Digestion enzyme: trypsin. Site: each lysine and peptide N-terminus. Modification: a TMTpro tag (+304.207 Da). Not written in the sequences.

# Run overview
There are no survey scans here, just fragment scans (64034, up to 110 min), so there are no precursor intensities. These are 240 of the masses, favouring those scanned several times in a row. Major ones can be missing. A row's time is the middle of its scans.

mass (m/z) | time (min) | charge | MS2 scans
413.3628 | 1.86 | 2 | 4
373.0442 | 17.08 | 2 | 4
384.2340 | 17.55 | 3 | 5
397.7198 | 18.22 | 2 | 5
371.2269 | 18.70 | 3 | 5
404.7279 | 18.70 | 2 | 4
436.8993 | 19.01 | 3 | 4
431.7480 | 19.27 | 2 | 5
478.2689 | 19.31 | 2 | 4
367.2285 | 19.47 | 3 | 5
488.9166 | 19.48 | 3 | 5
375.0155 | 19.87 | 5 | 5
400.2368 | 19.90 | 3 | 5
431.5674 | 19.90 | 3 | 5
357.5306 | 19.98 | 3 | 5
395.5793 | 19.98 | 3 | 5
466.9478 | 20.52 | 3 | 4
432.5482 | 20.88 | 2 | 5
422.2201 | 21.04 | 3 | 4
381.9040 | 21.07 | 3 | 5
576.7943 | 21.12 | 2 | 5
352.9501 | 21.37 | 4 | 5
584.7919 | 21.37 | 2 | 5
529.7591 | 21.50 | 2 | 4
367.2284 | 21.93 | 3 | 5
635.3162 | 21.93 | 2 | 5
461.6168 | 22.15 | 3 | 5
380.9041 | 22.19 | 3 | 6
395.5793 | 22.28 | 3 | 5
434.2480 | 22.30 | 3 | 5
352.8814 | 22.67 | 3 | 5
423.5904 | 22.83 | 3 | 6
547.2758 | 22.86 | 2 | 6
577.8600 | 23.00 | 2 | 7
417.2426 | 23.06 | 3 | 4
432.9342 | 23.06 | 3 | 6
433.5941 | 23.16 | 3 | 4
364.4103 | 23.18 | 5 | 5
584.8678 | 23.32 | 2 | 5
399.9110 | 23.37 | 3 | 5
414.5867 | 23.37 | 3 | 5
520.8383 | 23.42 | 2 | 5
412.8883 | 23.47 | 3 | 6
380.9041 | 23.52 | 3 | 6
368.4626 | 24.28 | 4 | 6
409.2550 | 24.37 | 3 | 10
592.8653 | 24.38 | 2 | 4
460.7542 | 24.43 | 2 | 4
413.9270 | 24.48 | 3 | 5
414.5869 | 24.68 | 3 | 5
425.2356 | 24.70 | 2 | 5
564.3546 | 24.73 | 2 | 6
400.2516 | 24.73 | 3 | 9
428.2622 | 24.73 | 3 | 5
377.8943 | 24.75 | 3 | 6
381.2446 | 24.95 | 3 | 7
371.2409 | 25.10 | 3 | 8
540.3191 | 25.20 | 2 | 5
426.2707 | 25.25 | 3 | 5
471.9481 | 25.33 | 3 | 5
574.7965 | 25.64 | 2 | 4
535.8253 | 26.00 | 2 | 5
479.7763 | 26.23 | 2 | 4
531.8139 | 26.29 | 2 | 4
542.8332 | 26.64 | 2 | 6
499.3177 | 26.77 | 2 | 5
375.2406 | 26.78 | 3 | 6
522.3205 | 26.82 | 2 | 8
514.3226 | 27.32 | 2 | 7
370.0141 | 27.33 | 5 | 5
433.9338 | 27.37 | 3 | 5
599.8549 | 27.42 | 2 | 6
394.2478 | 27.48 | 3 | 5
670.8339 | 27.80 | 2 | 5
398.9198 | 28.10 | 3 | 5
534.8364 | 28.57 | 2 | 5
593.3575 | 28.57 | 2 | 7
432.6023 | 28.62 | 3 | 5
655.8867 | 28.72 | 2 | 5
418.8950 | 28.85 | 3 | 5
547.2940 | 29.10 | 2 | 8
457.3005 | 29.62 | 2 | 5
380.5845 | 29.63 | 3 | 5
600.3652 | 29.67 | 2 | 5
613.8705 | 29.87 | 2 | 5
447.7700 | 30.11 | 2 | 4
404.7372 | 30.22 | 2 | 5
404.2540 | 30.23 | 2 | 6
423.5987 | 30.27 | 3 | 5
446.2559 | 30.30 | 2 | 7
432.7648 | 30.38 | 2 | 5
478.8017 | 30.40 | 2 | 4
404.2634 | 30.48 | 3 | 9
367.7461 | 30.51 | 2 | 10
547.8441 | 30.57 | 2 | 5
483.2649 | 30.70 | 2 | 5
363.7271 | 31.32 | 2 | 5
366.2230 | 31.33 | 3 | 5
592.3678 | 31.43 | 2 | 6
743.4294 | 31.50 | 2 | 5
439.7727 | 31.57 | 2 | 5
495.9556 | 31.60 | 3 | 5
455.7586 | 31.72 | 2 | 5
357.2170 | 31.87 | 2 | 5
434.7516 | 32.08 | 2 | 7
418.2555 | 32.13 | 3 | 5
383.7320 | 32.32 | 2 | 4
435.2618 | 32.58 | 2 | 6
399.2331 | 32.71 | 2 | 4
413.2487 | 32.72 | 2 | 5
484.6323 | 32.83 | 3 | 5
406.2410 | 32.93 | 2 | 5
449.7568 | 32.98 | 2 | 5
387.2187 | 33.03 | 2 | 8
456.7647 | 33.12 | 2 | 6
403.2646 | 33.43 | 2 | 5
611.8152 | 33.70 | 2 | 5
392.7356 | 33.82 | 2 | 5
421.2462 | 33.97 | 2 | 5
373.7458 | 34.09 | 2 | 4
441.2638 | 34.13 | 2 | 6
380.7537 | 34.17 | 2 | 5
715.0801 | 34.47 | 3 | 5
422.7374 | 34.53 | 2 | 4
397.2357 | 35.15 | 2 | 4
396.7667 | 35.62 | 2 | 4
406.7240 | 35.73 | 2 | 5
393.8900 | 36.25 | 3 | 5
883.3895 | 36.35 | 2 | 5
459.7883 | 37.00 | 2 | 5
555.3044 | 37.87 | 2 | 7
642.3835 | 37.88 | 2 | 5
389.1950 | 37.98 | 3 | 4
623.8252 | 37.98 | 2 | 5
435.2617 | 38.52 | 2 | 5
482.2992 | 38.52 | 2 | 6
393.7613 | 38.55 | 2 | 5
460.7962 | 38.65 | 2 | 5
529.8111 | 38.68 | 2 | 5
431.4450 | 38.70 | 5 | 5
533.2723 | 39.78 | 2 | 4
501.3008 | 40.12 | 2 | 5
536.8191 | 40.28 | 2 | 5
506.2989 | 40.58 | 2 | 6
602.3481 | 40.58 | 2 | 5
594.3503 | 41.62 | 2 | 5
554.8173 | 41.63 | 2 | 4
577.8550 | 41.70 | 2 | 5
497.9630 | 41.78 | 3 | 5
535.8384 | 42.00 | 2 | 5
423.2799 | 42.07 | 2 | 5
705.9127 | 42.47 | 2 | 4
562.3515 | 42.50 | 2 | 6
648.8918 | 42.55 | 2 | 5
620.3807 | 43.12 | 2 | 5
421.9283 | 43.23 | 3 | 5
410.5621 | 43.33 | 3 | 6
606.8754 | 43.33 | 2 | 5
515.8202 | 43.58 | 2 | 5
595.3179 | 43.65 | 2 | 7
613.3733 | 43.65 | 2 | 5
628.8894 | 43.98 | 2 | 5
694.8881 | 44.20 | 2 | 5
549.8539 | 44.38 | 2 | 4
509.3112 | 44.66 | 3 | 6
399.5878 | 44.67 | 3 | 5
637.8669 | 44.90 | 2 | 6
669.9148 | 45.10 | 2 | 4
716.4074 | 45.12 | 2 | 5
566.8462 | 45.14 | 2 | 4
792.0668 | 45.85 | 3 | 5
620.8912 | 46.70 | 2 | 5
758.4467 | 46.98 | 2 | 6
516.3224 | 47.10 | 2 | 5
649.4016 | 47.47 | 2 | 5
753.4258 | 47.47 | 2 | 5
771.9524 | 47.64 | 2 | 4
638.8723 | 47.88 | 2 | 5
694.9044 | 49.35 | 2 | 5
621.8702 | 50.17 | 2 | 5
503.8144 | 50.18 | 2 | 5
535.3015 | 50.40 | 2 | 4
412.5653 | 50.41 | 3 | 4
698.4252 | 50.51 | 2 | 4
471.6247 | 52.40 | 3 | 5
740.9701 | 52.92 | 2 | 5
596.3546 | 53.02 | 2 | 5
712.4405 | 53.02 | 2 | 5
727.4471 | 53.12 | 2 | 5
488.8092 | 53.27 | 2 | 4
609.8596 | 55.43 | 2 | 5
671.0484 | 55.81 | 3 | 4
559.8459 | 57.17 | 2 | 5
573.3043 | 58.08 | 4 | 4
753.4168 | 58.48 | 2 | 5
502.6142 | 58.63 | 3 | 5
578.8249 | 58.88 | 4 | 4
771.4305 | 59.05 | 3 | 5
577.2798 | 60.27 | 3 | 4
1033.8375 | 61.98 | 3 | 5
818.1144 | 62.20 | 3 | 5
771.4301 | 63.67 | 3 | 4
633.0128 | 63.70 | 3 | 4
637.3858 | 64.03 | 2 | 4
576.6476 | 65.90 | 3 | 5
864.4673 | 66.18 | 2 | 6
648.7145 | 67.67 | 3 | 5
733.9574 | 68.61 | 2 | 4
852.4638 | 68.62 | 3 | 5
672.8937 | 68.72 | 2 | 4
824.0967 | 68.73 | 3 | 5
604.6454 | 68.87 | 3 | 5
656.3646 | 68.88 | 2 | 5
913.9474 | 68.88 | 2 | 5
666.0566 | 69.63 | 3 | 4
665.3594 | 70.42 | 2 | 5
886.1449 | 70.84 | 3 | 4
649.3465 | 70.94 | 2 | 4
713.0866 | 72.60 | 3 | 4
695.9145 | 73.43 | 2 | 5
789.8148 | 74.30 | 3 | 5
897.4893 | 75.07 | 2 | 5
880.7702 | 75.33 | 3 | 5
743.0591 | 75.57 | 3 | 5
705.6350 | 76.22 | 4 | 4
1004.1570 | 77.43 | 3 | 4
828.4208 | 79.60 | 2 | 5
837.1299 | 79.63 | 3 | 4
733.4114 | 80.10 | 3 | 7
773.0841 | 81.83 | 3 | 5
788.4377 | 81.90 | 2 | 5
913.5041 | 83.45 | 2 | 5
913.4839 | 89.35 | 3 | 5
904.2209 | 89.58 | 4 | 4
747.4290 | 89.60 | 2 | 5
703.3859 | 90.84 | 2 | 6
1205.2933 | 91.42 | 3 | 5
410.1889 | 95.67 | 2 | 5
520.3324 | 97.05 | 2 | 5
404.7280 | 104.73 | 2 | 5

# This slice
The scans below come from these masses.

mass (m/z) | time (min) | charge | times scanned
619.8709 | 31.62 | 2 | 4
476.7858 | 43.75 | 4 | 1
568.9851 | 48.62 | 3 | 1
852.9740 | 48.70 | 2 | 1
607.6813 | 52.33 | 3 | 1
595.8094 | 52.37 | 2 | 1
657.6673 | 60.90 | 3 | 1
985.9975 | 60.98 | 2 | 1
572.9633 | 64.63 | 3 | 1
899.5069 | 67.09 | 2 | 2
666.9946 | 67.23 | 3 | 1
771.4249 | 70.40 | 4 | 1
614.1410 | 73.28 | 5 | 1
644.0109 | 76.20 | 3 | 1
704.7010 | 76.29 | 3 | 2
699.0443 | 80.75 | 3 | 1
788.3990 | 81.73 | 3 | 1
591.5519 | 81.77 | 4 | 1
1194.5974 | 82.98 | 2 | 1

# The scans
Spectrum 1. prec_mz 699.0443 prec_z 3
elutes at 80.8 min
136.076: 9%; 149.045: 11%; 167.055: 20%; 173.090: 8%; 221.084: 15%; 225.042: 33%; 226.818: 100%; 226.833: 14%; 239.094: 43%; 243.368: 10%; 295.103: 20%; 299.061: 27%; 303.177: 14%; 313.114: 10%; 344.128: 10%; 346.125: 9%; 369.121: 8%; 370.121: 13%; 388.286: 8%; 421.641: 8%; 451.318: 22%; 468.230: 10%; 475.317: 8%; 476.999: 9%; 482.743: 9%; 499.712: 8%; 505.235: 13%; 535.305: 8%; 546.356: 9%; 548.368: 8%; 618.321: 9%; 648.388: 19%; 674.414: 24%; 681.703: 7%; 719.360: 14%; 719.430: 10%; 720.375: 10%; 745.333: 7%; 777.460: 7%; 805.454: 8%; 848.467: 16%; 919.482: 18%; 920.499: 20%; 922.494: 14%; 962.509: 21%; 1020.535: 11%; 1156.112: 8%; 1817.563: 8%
Peak labels:
303.177	y3+
505.235	y5+
535.305	b2+
618.321	y6+
648.388	b3+
719.360	y7+
719.430	b4+
848.467	b5+
919.482	y9+
962.509	b6+
1020.535	y10+
Interpretation: ETLAENLTSLTLSN[Deamidated]GAR [very high]

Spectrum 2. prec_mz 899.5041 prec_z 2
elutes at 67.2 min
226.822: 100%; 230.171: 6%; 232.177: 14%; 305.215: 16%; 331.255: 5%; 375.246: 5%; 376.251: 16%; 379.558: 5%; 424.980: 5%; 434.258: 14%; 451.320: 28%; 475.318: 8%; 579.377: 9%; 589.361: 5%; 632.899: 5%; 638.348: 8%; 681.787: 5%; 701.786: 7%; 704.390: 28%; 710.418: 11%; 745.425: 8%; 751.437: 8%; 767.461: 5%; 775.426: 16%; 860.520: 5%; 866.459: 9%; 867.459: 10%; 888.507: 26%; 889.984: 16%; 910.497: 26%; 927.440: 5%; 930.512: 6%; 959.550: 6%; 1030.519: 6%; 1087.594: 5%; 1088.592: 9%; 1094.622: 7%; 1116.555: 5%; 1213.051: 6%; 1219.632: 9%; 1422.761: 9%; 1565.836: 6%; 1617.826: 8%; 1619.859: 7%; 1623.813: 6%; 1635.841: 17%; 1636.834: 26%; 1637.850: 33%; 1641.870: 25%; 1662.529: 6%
Peak labels:
305.215	intact tag
376.251	b1+
451.320	y1+
475.318	b2+
579.377	y2+
589.361	b3+
704.390	b4+
710.418	y3+
775.426	b5+
860.520	a6+
888.507	b6+
910.497	y5+
959.550	b7+
1088.592	b8+
1094.622	y7+
1219.632	b9+
1422.761	y10+
Interpretation: AVNDAIAEMQK [very high]

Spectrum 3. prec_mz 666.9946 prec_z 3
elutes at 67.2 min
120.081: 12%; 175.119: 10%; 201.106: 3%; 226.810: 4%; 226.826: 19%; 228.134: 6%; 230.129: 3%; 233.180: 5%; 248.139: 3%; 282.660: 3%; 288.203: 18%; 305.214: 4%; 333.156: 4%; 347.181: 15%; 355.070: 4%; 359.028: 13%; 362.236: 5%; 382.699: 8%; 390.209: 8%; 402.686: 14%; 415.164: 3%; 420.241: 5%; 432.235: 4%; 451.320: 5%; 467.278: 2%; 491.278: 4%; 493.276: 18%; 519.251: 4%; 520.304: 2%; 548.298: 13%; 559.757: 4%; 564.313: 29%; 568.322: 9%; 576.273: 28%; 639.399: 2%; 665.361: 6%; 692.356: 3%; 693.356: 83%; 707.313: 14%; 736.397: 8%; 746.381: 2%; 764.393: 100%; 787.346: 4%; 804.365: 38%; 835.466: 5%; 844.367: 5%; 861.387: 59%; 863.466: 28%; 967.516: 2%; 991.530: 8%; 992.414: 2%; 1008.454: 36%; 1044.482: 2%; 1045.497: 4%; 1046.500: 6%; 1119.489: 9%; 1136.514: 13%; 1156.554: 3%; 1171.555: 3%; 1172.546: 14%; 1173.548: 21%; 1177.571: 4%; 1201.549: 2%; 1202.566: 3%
Peak labels:
120.081	immonium F
175.119	y1+
228.134	int(VQ)
305.214	intact tag
333.156	int(QFG)
362.236	b1+
390.209	y3+
402.686	y7++
415.164	int(PMGE)
493.276	b2+
519.251	y4+
559.757	y10-H2O++
564.313	b3+
576.273	y5+
665.361	a4+
693.356	b4+
707.313	y6+
736.397	a5+
746.381	b5-H2O+
764.393	b5+
787.346	y7-NH3+
804.365	y7+
835.466	a6+
844.367	y8-NH3+
861.387	y8+
863.466	b6+
1008.454	y9+
1119.489	y10-NH3+
1136.514	y10+
Interpretation: GMAEAVQFGPMGEQSR [very high]

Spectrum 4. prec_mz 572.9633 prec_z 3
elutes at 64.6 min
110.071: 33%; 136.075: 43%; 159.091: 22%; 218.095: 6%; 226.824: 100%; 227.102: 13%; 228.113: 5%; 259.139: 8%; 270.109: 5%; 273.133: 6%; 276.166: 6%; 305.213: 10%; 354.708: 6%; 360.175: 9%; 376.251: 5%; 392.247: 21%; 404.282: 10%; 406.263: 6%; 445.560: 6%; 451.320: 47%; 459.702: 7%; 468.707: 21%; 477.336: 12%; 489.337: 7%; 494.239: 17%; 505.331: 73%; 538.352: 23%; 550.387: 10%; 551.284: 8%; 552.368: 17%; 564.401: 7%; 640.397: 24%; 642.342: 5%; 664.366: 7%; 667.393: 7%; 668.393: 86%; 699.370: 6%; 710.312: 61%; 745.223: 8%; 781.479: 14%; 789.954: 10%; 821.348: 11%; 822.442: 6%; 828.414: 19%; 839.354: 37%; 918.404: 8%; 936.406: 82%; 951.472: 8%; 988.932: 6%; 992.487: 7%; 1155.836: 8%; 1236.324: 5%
Peak labels:
136.075	immonium Y
227.102	int(PE)
259.139	y2-NH3+
276.166	y2+
305.213	intact tag
392.247	b1+
459.702	y8-H2O++
468.707	y8++
477.336	a2+
494.239	y4+
505.331	b2+
640.397	a3+
668.393	b3+
710.312	y6+
781.479	b4+
821.348	y7-H2O+
839.354	y7+
918.404	y8-H2O+
936.406	y8+
Interpretation: SLYLPESESMTR [very high]

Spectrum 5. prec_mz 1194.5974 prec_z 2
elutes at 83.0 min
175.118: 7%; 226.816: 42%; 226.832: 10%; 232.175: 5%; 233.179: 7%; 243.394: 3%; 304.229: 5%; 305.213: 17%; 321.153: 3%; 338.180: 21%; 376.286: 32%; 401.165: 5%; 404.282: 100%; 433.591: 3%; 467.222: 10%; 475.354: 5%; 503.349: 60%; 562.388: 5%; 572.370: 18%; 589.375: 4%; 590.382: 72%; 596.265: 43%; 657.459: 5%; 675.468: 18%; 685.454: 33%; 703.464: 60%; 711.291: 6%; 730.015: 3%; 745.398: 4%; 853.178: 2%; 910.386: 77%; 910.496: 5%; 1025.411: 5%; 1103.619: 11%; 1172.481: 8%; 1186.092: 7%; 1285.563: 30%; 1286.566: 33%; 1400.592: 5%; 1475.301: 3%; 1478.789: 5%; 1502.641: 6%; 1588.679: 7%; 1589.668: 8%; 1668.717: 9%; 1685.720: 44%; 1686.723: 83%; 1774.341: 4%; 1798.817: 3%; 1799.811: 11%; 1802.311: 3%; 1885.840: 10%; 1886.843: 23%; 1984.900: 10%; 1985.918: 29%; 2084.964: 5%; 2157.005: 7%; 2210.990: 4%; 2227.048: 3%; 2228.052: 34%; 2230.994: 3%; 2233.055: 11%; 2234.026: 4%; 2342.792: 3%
Peak labels:
175.118	y1+
305.213	intact tag
321.153	y2-NH3+
338.180	y2+
376.286	a1+
401.165	int(PSTD)
404.282	b1+
467.222	y3+
475.354	a2+
503.349	b2+
562.388	a3+
572.370	b3-H2O+
590.382	b3+
596.265	y4+
675.468	a4+
685.454	b4-H2O+
703.464	b4+
711.291	y5+
910.386	y7+
1025.411	y8+
1103.619	b8+
1172.481	y9+
1285.563	y10+
1286.566	y10+ isotope
1400.592	y11+
1478.789	b11+
1588.679	y13+
1685.720	y14+
1686.723	y14+ isotope
1798.817	y15+
1885.840	y16+
1984.900	y17+
Interpretation: VVSLPSTDIFDAQDEEYR [very high]

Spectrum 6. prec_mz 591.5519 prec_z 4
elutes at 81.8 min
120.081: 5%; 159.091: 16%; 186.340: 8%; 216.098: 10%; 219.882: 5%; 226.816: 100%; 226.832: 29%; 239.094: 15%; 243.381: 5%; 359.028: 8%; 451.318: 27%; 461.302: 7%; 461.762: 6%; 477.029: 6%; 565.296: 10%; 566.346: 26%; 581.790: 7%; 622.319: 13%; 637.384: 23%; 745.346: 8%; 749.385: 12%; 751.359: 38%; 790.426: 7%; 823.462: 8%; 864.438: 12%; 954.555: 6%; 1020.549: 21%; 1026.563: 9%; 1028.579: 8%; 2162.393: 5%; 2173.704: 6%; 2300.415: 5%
Peak labels:
159.091	immonium W
451.318	y1+
565.296	b2+
566.346	y2+
622.319	b3+
637.384	y3+
751.359	b4+
823.462	y4+
864.438	b5+
Interpretation: MEGELTNTMTQWADK [very high]

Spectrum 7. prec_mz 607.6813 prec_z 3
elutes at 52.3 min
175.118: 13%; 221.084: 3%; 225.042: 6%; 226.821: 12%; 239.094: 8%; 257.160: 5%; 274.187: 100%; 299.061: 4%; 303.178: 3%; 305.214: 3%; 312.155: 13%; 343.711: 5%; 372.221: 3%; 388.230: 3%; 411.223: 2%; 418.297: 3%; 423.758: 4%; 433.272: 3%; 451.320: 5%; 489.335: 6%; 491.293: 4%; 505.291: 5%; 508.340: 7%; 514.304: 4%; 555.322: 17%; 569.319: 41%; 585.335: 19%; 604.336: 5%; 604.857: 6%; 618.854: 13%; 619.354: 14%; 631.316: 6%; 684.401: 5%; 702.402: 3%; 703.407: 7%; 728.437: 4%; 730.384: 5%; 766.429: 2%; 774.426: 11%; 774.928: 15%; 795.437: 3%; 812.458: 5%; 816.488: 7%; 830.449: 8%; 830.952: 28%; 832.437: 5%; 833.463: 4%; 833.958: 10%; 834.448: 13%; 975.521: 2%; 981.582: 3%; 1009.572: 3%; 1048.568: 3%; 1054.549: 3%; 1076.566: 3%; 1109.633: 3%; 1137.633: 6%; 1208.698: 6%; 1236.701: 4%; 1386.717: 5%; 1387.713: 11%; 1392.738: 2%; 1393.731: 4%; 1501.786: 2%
Peak labels:
175.118	y1+
257.160	y2-NH3+
274.187	y2+
305.214	intact tag
312.155	int(PVD)
411.223	int(VPVD)
423.758	b6++
505.291	b7++
569.319	b8++
585.335	y5+
618.854	b9++
619.354	b9++ isotope
684.401	y6+
728.437	b5-NH3+
774.426	b12++
774.928	b12++ isotope
795.437	y7-NH3+
812.458	y7+
975.521	y8+
981.582	a7+
1009.572	b7+
1076.566	y9+
1109.633	a8+
1137.633	b8+
1208.698	a9+
1236.701	b9+
Interpretation: RVGGATYQVPVDVR [very high]

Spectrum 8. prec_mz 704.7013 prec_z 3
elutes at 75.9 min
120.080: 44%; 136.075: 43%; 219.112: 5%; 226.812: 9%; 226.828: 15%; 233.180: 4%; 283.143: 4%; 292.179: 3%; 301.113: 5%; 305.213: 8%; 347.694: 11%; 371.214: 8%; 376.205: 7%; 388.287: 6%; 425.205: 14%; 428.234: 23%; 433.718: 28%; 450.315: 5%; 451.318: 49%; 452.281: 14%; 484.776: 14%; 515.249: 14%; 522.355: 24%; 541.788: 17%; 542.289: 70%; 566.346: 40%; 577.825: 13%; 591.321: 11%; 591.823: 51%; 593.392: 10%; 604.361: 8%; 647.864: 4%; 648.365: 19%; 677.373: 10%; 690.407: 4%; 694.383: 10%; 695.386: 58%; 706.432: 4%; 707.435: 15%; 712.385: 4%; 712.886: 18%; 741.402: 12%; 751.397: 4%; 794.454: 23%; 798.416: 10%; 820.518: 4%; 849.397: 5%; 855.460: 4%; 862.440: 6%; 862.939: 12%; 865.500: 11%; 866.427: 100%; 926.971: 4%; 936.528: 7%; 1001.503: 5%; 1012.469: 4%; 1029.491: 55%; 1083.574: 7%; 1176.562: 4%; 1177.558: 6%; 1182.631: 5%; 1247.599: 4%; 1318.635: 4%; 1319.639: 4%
Peak labels:
120.080	immonium F
136.075	immonium Y
219.112	int(FA)
301.113	int(QGD)
305.213	intact tag
451.318	y1+
452.281	b1+
566.346	y2+
677.373	y3-H2O+
694.383	b3+
695.386	y3+
751.397	b4+
794.454	y4+
849.397	b5-NH3+
865.500	y5+
866.427	b5+
936.528	y6+
1001.503	a6+
1012.469	b6-NH3+
1029.491	b6+
1176.562	b7+
1177.558	b7+ isotope
1247.599	b8+
1318.635	b9+
1319.639	b9+ isotope
Interpretation: FNQGDYFAAVEDK [very high]
Probably co-isolated: LGEHNIDVLEGNEQFINAAK (4+, m/z 705.63): y2+ 522.355, y3+ 593.392, b3+ 604.361, y4+ 707.435, y5+ 820.518, b5+ 855.460, b7+ 1083.574

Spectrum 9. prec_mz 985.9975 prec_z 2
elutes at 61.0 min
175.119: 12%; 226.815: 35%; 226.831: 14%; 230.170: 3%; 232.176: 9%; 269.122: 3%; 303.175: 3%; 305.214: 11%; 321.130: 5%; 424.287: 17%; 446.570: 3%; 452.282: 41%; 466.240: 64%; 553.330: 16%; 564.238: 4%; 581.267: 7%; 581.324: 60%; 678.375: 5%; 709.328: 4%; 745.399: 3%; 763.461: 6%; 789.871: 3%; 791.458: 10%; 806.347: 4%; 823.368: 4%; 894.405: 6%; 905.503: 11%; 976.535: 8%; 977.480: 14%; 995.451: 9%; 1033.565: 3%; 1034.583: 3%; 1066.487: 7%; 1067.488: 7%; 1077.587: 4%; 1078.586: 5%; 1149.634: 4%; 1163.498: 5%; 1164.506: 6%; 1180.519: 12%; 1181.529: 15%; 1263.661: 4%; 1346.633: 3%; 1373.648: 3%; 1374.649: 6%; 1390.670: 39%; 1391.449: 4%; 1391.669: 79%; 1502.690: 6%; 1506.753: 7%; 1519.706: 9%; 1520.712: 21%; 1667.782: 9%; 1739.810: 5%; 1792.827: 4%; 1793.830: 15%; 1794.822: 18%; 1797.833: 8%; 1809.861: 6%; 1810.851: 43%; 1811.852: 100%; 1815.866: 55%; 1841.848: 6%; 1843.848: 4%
Peak labels:
175.119	y1+
303.175	y2+
305.214	intact tag
424.287	a1+
452.282	b1+
466.240	y3+
553.330	a2+
564.238	y4-NH3+
581.267	y4+
581.324	b2+
678.375	b3+
709.328	y5+
763.461	a4+
791.458	b4+
806.347	y6-NH3+
823.368	y6+
894.405	y7+
905.503	b5+
976.535	b6+
977.480	prec-NH3++
995.451	y8+
1066.487	y9+
1067.488	y9+ isotope
1077.587	b7+
1078.586	b7+ isotope
1163.498	y10-NH3+
1164.506	y10-NH3+ isotope
1180.519	y10+
1181.529	y10+ isotope
1373.648	y12-NH3+
1374.649	y12-NH3+ isotope
1390.670	y12+
1502.690	y13-NH3+
1519.706	y13+
Interpretation: FEPLNATANQDYQR [very high]

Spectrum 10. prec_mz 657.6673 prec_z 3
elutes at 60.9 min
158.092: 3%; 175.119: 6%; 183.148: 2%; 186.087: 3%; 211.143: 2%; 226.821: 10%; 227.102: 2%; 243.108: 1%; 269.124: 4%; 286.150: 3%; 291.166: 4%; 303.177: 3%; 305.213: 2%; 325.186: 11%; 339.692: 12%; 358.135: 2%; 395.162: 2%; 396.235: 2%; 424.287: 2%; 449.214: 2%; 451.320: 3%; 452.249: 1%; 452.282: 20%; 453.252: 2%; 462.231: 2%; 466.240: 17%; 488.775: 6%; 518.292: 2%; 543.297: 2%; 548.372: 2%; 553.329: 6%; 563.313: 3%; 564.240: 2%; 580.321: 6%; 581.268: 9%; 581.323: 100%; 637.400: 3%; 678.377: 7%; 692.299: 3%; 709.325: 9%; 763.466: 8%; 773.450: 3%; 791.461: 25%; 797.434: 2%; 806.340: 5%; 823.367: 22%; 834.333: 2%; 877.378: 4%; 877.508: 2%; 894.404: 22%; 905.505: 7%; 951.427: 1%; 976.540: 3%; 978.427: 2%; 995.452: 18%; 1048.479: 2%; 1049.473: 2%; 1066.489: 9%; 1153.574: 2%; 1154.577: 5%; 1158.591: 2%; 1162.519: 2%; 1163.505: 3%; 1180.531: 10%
The same neutral mass as scan 9, in a different charge state and at about the same time. Shared peaks include scan 9's y3+, y4+, y5+, y6+, y7+, y8+, y9+ and y10+.
Peak labels:
158.092	y1-NH3+
175.119	y1+
183.148	int(PL-CO)
186.087	int(NA)
211.143	int(PL)
227.102	int(EP)
243.108	int(NQ)
286.150	y2-NH3+
303.177	y2+
305.213	intact tag
325.186	int(PLN)
358.135	int(NQD)
424.287	a1+
449.214	y3-NH3+
452.282	b1+
466.240	y3+
553.329	a2+
563.313	b2-H2O+
564.240	y4-NH3+
581.268	y4+
581.323	b2+
678.377	b3+
692.299	y5-NH3+
709.325	y5+
763.466	a4+
773.450	b4-H2O+
791.461	b4+
806.340	y6-NH3+
823.367	y6+
877.378	y7-NH3+
877.508	a5+
894.404	y7+
905.505	b5+
976.540	b6+
978.427	y8-NH3+
995.452	y8+
1048.479	y9-H2O+
1066.489	y9+
1162.519	y10-H2O+
1163.505	y10-NH3+
1180.531	y10+
Interpretation: FEPLNATANQDYQR [very high]

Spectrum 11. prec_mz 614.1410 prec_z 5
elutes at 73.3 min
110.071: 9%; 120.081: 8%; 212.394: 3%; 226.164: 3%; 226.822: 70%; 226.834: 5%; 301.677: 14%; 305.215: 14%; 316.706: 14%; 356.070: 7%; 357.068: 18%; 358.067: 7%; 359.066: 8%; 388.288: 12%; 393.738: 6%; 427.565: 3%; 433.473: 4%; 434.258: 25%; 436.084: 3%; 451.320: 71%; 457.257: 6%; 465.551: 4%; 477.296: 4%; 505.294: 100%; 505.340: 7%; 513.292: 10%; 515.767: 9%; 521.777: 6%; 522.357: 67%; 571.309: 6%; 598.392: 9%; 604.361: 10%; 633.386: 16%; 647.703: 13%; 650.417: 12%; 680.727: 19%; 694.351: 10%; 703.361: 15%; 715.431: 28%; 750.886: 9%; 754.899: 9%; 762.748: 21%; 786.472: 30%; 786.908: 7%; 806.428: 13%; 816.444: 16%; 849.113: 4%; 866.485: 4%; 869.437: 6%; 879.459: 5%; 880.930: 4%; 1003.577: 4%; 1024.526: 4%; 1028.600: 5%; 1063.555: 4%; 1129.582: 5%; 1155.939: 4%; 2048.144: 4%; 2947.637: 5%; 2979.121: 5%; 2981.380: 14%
Peak labels:
110.071	immonium H
226.164	y1++
305.215	intact tag
434.258	b1+
451.320	y1+
477.296	a2+
505.294	b2+
522.357	y2+
633.386	y3-NH3+
647.703	b12+++
650.417	y3+
680.727	b13+++
715.431	b4+
754.899	b11++
762.748	b15+++
786.472	b5+
806.428	b16+++
849.113	b17+++
879.459	y5-NH3+
1028.600	b7+
Interpretation: EAPLAIELDHDKVMN[Deamidated]MQAK [high]

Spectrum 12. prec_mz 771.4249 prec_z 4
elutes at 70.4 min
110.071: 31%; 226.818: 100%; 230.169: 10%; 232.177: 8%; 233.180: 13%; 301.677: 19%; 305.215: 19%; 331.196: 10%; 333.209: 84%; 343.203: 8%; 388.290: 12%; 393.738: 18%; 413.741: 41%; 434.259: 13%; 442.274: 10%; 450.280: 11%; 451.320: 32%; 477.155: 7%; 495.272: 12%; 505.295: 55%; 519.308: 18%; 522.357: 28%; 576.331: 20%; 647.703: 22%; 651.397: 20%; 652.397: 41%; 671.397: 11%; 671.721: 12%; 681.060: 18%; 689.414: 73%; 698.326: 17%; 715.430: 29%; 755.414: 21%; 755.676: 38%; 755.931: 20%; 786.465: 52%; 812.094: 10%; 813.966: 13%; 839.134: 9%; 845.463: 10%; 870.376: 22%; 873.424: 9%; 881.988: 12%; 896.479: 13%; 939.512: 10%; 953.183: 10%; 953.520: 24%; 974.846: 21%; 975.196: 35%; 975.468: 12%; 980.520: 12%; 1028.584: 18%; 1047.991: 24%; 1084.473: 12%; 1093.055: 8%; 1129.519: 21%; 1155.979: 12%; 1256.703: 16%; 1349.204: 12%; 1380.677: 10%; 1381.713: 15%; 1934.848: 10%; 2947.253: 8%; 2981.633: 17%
Relative to scan 11, the neutral mass is about 16.00 Da heavier. The peaks in common include that scan's b1+, b2+, b4+, b5+, b7+, b12+++, y1+ and y2+.
Peak labels:
110.071	immonium H
305.215	intact tag
434.259	b1+
451.320	y1+
505.295	b2+
522.357	y2+
647.703	b12+++
651.397	y3+
715.430	b4+
786.465	b5+
845.463	y9++
896.479	y5+
1028.584	b7+
1256.703	b9+
Interpretation: EAPLAIELDHDKVM[Oxidation]NMQ[Deamidated]AK [high]

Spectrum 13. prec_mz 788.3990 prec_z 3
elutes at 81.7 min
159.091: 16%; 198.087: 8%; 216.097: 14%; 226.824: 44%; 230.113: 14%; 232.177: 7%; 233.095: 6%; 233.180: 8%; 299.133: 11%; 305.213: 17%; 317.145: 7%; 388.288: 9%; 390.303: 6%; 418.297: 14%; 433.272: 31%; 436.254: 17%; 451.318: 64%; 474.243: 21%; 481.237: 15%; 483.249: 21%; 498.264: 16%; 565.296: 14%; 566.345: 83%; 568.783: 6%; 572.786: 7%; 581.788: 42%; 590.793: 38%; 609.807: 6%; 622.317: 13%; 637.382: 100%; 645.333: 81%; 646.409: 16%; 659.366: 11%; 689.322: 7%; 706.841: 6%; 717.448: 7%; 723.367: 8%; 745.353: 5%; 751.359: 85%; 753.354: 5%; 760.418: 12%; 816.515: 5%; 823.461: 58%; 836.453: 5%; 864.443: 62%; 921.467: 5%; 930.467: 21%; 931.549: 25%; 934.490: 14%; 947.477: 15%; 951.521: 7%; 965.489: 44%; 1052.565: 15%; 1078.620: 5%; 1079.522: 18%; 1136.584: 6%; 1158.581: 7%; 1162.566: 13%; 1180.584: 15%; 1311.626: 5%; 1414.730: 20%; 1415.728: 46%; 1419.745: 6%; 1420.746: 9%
The same neutral mass as scan 6, in a different charge state and at about the same time. Shared peaks include scan 6's b2+, b3+, b4+, b5+, y1+, y2+, y3+ and y4+.
Peak labels:
159.091	immonium W
198.087	int(TN-H2O)
216.097	int(TN)
230.113	int(TQ)
233.095	int(TM)
299.133	int(TNT-H2O)
305.213	intact tag
317.145	int(TNT)
436.254	b1+
451.318	y1+
565.296	b2+
566.345	y2+
622.317	b3+
637.382	y3+
723.367	a4+
751.359	b4+
823.461	y4+
836.453	a5+
864.443	b5+
934.490	y5-NH3+
947.477	b6-H2O+
951.521	y5+
965.489	b6+
1052.565	y6+
1162.566	b8-H2O+
1180.584	b8+
1311.626	b9+
Interpretation: MEGELTNTMTQWADK [very high]
Probably co-isolated: ILDAVDFPPER (2+, m/z 788.44): y4+ 498.264, y5+ 645.333, b3+ 646.409, b4+ 717.448, b5+ 816.515, y8+ 930.467, y10+ 1158.581

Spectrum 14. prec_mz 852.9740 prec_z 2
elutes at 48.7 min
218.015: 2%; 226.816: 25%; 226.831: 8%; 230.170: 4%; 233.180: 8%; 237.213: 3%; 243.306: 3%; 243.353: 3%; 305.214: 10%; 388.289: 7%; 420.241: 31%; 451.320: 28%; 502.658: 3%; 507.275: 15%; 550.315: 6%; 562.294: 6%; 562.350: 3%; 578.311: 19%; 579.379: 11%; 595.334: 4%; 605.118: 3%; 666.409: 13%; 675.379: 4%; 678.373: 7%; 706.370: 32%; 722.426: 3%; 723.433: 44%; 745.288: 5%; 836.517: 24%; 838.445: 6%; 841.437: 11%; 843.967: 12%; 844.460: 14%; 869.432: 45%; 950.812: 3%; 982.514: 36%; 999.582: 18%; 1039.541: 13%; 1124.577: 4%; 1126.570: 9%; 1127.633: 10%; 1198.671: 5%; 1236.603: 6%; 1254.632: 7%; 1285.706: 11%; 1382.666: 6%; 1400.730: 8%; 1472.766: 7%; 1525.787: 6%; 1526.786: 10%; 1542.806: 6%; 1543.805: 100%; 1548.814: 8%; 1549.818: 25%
Peak labels:
305.214	intact tag
420.241	b1+
451.320	y1+
507.275	b2+
550.315	a3+
562.350	y2-NH3+
578.311	b3+
579.379	y2+
666.409	y3+
678.373	a4+
706.370	b4+
723.433	y4+
836.517	y5+
841.437	a5+
843.967	prec-H2O++
844.460	prec-NH3++
869.432	b5+
982.514	b6+
999.582	y6+
1039.541	b7+
1126.570	b8+
1127.633	y7+
1198.671	y8+
1254.632	b9+
1285.706	y9+
Interpretation: DSAQYLGSQK [very high]

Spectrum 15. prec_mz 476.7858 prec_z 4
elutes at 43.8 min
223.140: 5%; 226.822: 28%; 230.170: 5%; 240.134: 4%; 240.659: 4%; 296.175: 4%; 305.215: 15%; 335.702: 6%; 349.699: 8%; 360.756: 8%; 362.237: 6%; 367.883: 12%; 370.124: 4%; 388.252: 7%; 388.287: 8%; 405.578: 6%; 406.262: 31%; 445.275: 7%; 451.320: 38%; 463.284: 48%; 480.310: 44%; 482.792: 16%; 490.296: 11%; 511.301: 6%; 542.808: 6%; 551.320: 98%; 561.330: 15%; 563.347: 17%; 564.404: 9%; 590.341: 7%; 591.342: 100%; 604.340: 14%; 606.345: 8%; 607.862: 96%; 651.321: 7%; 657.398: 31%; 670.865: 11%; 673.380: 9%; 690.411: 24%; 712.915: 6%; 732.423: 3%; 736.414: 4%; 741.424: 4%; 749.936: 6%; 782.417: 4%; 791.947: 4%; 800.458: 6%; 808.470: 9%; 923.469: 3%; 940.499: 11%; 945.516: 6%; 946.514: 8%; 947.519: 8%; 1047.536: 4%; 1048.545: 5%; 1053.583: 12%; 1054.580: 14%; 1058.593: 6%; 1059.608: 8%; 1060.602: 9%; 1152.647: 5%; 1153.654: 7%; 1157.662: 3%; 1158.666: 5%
Peak labels:
305.215	intact tag
367.883	y6+++
405.578	y7+++
406.262	b1+
445.275	b2-H2O+
451.320	y1+
463.284	b2+
482.792	y5++
542.808	y6-NH3++
551.320	y6++
563.347	a3+
564.404	y2+
591.342	b3+
606.345	b8++
607.862	y7++
657.398	y8++
670.865	b9++
673.380	b4-NH3+
690.411	b4+
712.915	y9-NH3++
741.424	y10-NH3++
749.936	y10++
808.470	y4+
Interpretation: TGQVLHRDELK [very high]

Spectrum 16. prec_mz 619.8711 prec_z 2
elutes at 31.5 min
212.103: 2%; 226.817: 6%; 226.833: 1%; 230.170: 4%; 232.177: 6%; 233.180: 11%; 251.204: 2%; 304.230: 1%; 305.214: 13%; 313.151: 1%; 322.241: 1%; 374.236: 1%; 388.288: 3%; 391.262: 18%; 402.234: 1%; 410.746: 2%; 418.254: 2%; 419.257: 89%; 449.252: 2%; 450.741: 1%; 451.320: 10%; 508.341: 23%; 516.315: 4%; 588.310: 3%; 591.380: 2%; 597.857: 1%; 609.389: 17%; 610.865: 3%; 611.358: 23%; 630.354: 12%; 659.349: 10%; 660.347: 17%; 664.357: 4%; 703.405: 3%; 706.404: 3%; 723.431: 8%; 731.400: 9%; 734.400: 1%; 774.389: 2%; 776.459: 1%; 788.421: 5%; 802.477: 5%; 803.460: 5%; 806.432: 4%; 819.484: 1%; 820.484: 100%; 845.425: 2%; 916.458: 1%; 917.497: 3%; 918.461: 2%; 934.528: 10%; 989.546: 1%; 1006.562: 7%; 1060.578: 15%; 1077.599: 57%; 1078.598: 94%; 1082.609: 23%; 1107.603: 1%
Peak labels: no assignments
Interpretation: no reliable match

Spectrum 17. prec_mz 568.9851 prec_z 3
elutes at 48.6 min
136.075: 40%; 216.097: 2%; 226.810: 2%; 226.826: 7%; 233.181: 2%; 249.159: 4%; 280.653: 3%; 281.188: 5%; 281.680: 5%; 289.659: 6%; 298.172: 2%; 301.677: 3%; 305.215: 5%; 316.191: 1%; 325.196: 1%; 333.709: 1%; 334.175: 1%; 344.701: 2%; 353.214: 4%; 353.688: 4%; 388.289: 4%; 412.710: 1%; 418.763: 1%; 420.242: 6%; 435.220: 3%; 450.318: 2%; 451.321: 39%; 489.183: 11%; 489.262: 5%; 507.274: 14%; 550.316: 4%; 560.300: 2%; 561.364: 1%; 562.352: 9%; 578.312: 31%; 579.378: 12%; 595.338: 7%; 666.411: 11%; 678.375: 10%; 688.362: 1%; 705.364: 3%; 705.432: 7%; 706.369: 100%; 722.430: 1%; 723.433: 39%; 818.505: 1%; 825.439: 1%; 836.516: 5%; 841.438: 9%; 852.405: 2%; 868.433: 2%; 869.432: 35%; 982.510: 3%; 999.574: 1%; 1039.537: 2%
The same neutral mass as scan 14, at another charge and at about the same time. Recurring here: that scan's b6+, b7+, y1+, y2+, y3+, y4+, y5+ and y6+.
Peak labels:
136.075	immonium Y
216.097	int(SQ)
281.680	y2-NH3++
305.215	intact tag
325.196	y3-NH3++
333.709	y3++
334.175	int(YLG)
353.214	y4-H2O++
418.763	y5++
420.242	b1+
451.321	y1+
489.262	b2-H2O+
507.274	b2+
550.316	a3+
560.300	b3-H2O+
561.364	y2-H2O+
562.352	y2-NH3+
578.312	b3+
579.378	y2+
666.411	y3+
678.375	a4+
688.362	b4-H2O+
706.369	b4+
723.433	y4+
818.505	y5-H2O+
836.516	y5+
841.438	a5+
852.405	b5-NH3+
869.432	b5+
982.510	b6+
999.574	y6+
1039.537	b7+
Interpretation: DSAQYLGSQK [very high]

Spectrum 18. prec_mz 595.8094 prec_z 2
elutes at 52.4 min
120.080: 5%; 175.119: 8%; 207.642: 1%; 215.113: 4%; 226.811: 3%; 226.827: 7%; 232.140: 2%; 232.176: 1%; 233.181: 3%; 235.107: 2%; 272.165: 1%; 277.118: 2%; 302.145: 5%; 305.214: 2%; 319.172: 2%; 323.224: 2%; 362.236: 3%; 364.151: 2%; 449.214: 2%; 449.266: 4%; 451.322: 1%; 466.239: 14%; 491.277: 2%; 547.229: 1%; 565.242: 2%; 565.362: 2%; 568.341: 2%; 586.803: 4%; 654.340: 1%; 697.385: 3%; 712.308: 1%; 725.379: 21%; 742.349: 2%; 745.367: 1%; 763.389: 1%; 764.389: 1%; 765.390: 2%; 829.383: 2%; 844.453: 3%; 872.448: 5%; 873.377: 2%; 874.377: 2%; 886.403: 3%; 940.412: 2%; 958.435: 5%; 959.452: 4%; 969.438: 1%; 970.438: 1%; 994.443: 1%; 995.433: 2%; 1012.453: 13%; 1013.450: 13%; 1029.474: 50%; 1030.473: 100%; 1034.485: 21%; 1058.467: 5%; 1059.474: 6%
Peak labels:
120.080	immonium F
175.119	y1+
215.113	y2-NH3+
232.140	y2+
302.145	y3-NH3+
305.214	intact tag
319.172	y3+
362.236	b1+
364.151	int(SFE)
449.214	y4-NH3+
449.266	b2+
466.239	y4+
568.341	a3+
586.803	prec-H2O++
697.385	a4+
725.379	b4+
742.349	y6+
829.383	y7+
844.453	a5+
872.448	b5+
Interpretation: GSFEFSGR [very high]

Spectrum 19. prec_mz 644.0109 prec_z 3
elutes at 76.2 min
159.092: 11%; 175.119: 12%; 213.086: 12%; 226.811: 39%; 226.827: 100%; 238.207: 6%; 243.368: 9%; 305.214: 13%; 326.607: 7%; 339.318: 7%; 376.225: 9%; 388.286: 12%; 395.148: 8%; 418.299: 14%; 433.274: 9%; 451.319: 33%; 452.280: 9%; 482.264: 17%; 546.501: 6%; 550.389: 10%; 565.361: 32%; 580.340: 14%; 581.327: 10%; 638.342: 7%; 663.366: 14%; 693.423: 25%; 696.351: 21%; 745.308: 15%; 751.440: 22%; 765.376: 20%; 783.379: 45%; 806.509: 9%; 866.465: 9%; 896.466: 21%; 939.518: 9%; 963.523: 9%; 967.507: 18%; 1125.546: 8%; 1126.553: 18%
Peak labels:
159.092	immonium W
213.086	int(PD)
305.214	intact tag
376.225	y3++
451.319	y1+
452.280	b1+
482.264	y5++
565.361	y2+
581.327	b2+
638.342	prec-NH3+++
696.351	b3+
751.440	y3+
765.376	b4-H2O+
783.379	b4+
866.465	y4+
896.466	b5+
963.523	y5+
967.507	b6+
Interpretation: FEDSLAPDWNK [very high]

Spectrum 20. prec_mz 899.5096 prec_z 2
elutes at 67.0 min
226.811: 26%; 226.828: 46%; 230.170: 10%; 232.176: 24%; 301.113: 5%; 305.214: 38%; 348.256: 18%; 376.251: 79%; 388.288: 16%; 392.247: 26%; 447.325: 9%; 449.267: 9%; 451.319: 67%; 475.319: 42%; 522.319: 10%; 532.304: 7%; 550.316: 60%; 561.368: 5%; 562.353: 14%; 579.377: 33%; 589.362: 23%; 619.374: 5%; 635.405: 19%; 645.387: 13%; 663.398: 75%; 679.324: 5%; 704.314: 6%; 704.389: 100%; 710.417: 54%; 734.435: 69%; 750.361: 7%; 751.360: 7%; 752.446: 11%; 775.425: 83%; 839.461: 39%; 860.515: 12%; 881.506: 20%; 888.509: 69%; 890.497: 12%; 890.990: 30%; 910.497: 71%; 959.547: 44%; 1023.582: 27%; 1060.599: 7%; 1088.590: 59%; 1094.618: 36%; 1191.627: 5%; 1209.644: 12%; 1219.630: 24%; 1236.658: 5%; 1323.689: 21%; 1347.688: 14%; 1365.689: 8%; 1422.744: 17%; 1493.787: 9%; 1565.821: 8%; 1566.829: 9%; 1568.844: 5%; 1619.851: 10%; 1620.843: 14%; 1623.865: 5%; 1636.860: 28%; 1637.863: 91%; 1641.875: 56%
Same precursor as scan 2 and at about the same time. The peaks in common include that scan's b8+, b9+, y1+, y2+, y3+, y5+, y7+ and y10+.
Peak labels:
301.113	int(NDA)
305.214	intact tag
348.256	a1+
376.251	b1+
447.325	a2+
451.319	y1+
475.319	b2+
561.368	a3+
562.353	y2-NH3+
579.377	y2+
589.362	b3+
704.389	b4+
710.417	y3+
775.425	b5+
839.461	y4+
860.515	a6+
888.509	b6+
890.497	prec-H2O++
890.990	prec-NH3++
910.497	y5+
959.547	b7+
1023.582	y6+
1060.599	a8+
1088.590	b8+
1094.618	y7+
1191.627	y8-H2O+
1209.644	y8+
1219.630	b9+
1323.689	y9+
1347.688	b10+
1422.744	y10+
Interpretation: AVNDAIAEMQK [high]

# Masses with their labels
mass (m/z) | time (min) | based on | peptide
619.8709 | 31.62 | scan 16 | no label
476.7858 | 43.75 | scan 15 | TGQVLHRDELK
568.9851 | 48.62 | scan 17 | DSAQYLGSQK
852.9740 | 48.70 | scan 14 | DSAQYLGSQK
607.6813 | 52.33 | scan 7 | RVGGATYQVPVDVR
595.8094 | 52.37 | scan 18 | GSFEFSGR
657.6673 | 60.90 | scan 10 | FEPLNATANQDYQR
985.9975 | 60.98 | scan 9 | FEPLNATANQDYQR
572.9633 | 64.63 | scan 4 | SLYLPESESMTR
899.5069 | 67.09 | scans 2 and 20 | AVNDAIAEMQK
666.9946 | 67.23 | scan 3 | GMAEAVQFGPMGEQSR
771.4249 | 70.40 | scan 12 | EAPLAIELDHDKVM[Oxidation]NMQ[Deamidated]AK
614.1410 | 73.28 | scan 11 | EAPLAIELDHDKVMN[Deamidated]MQAK
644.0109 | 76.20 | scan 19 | FEDSLAPDWNK
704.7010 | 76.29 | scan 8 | FNQGDYFAAVEDK
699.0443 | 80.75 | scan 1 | ETLAENLTSLTLSN[Deamidated]GAR
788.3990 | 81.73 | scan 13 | MEGELTNTMTQWADK
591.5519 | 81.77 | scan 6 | MEGELTNTMTQWADK
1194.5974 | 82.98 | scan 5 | VVSLPSTDIFDAQDEEYR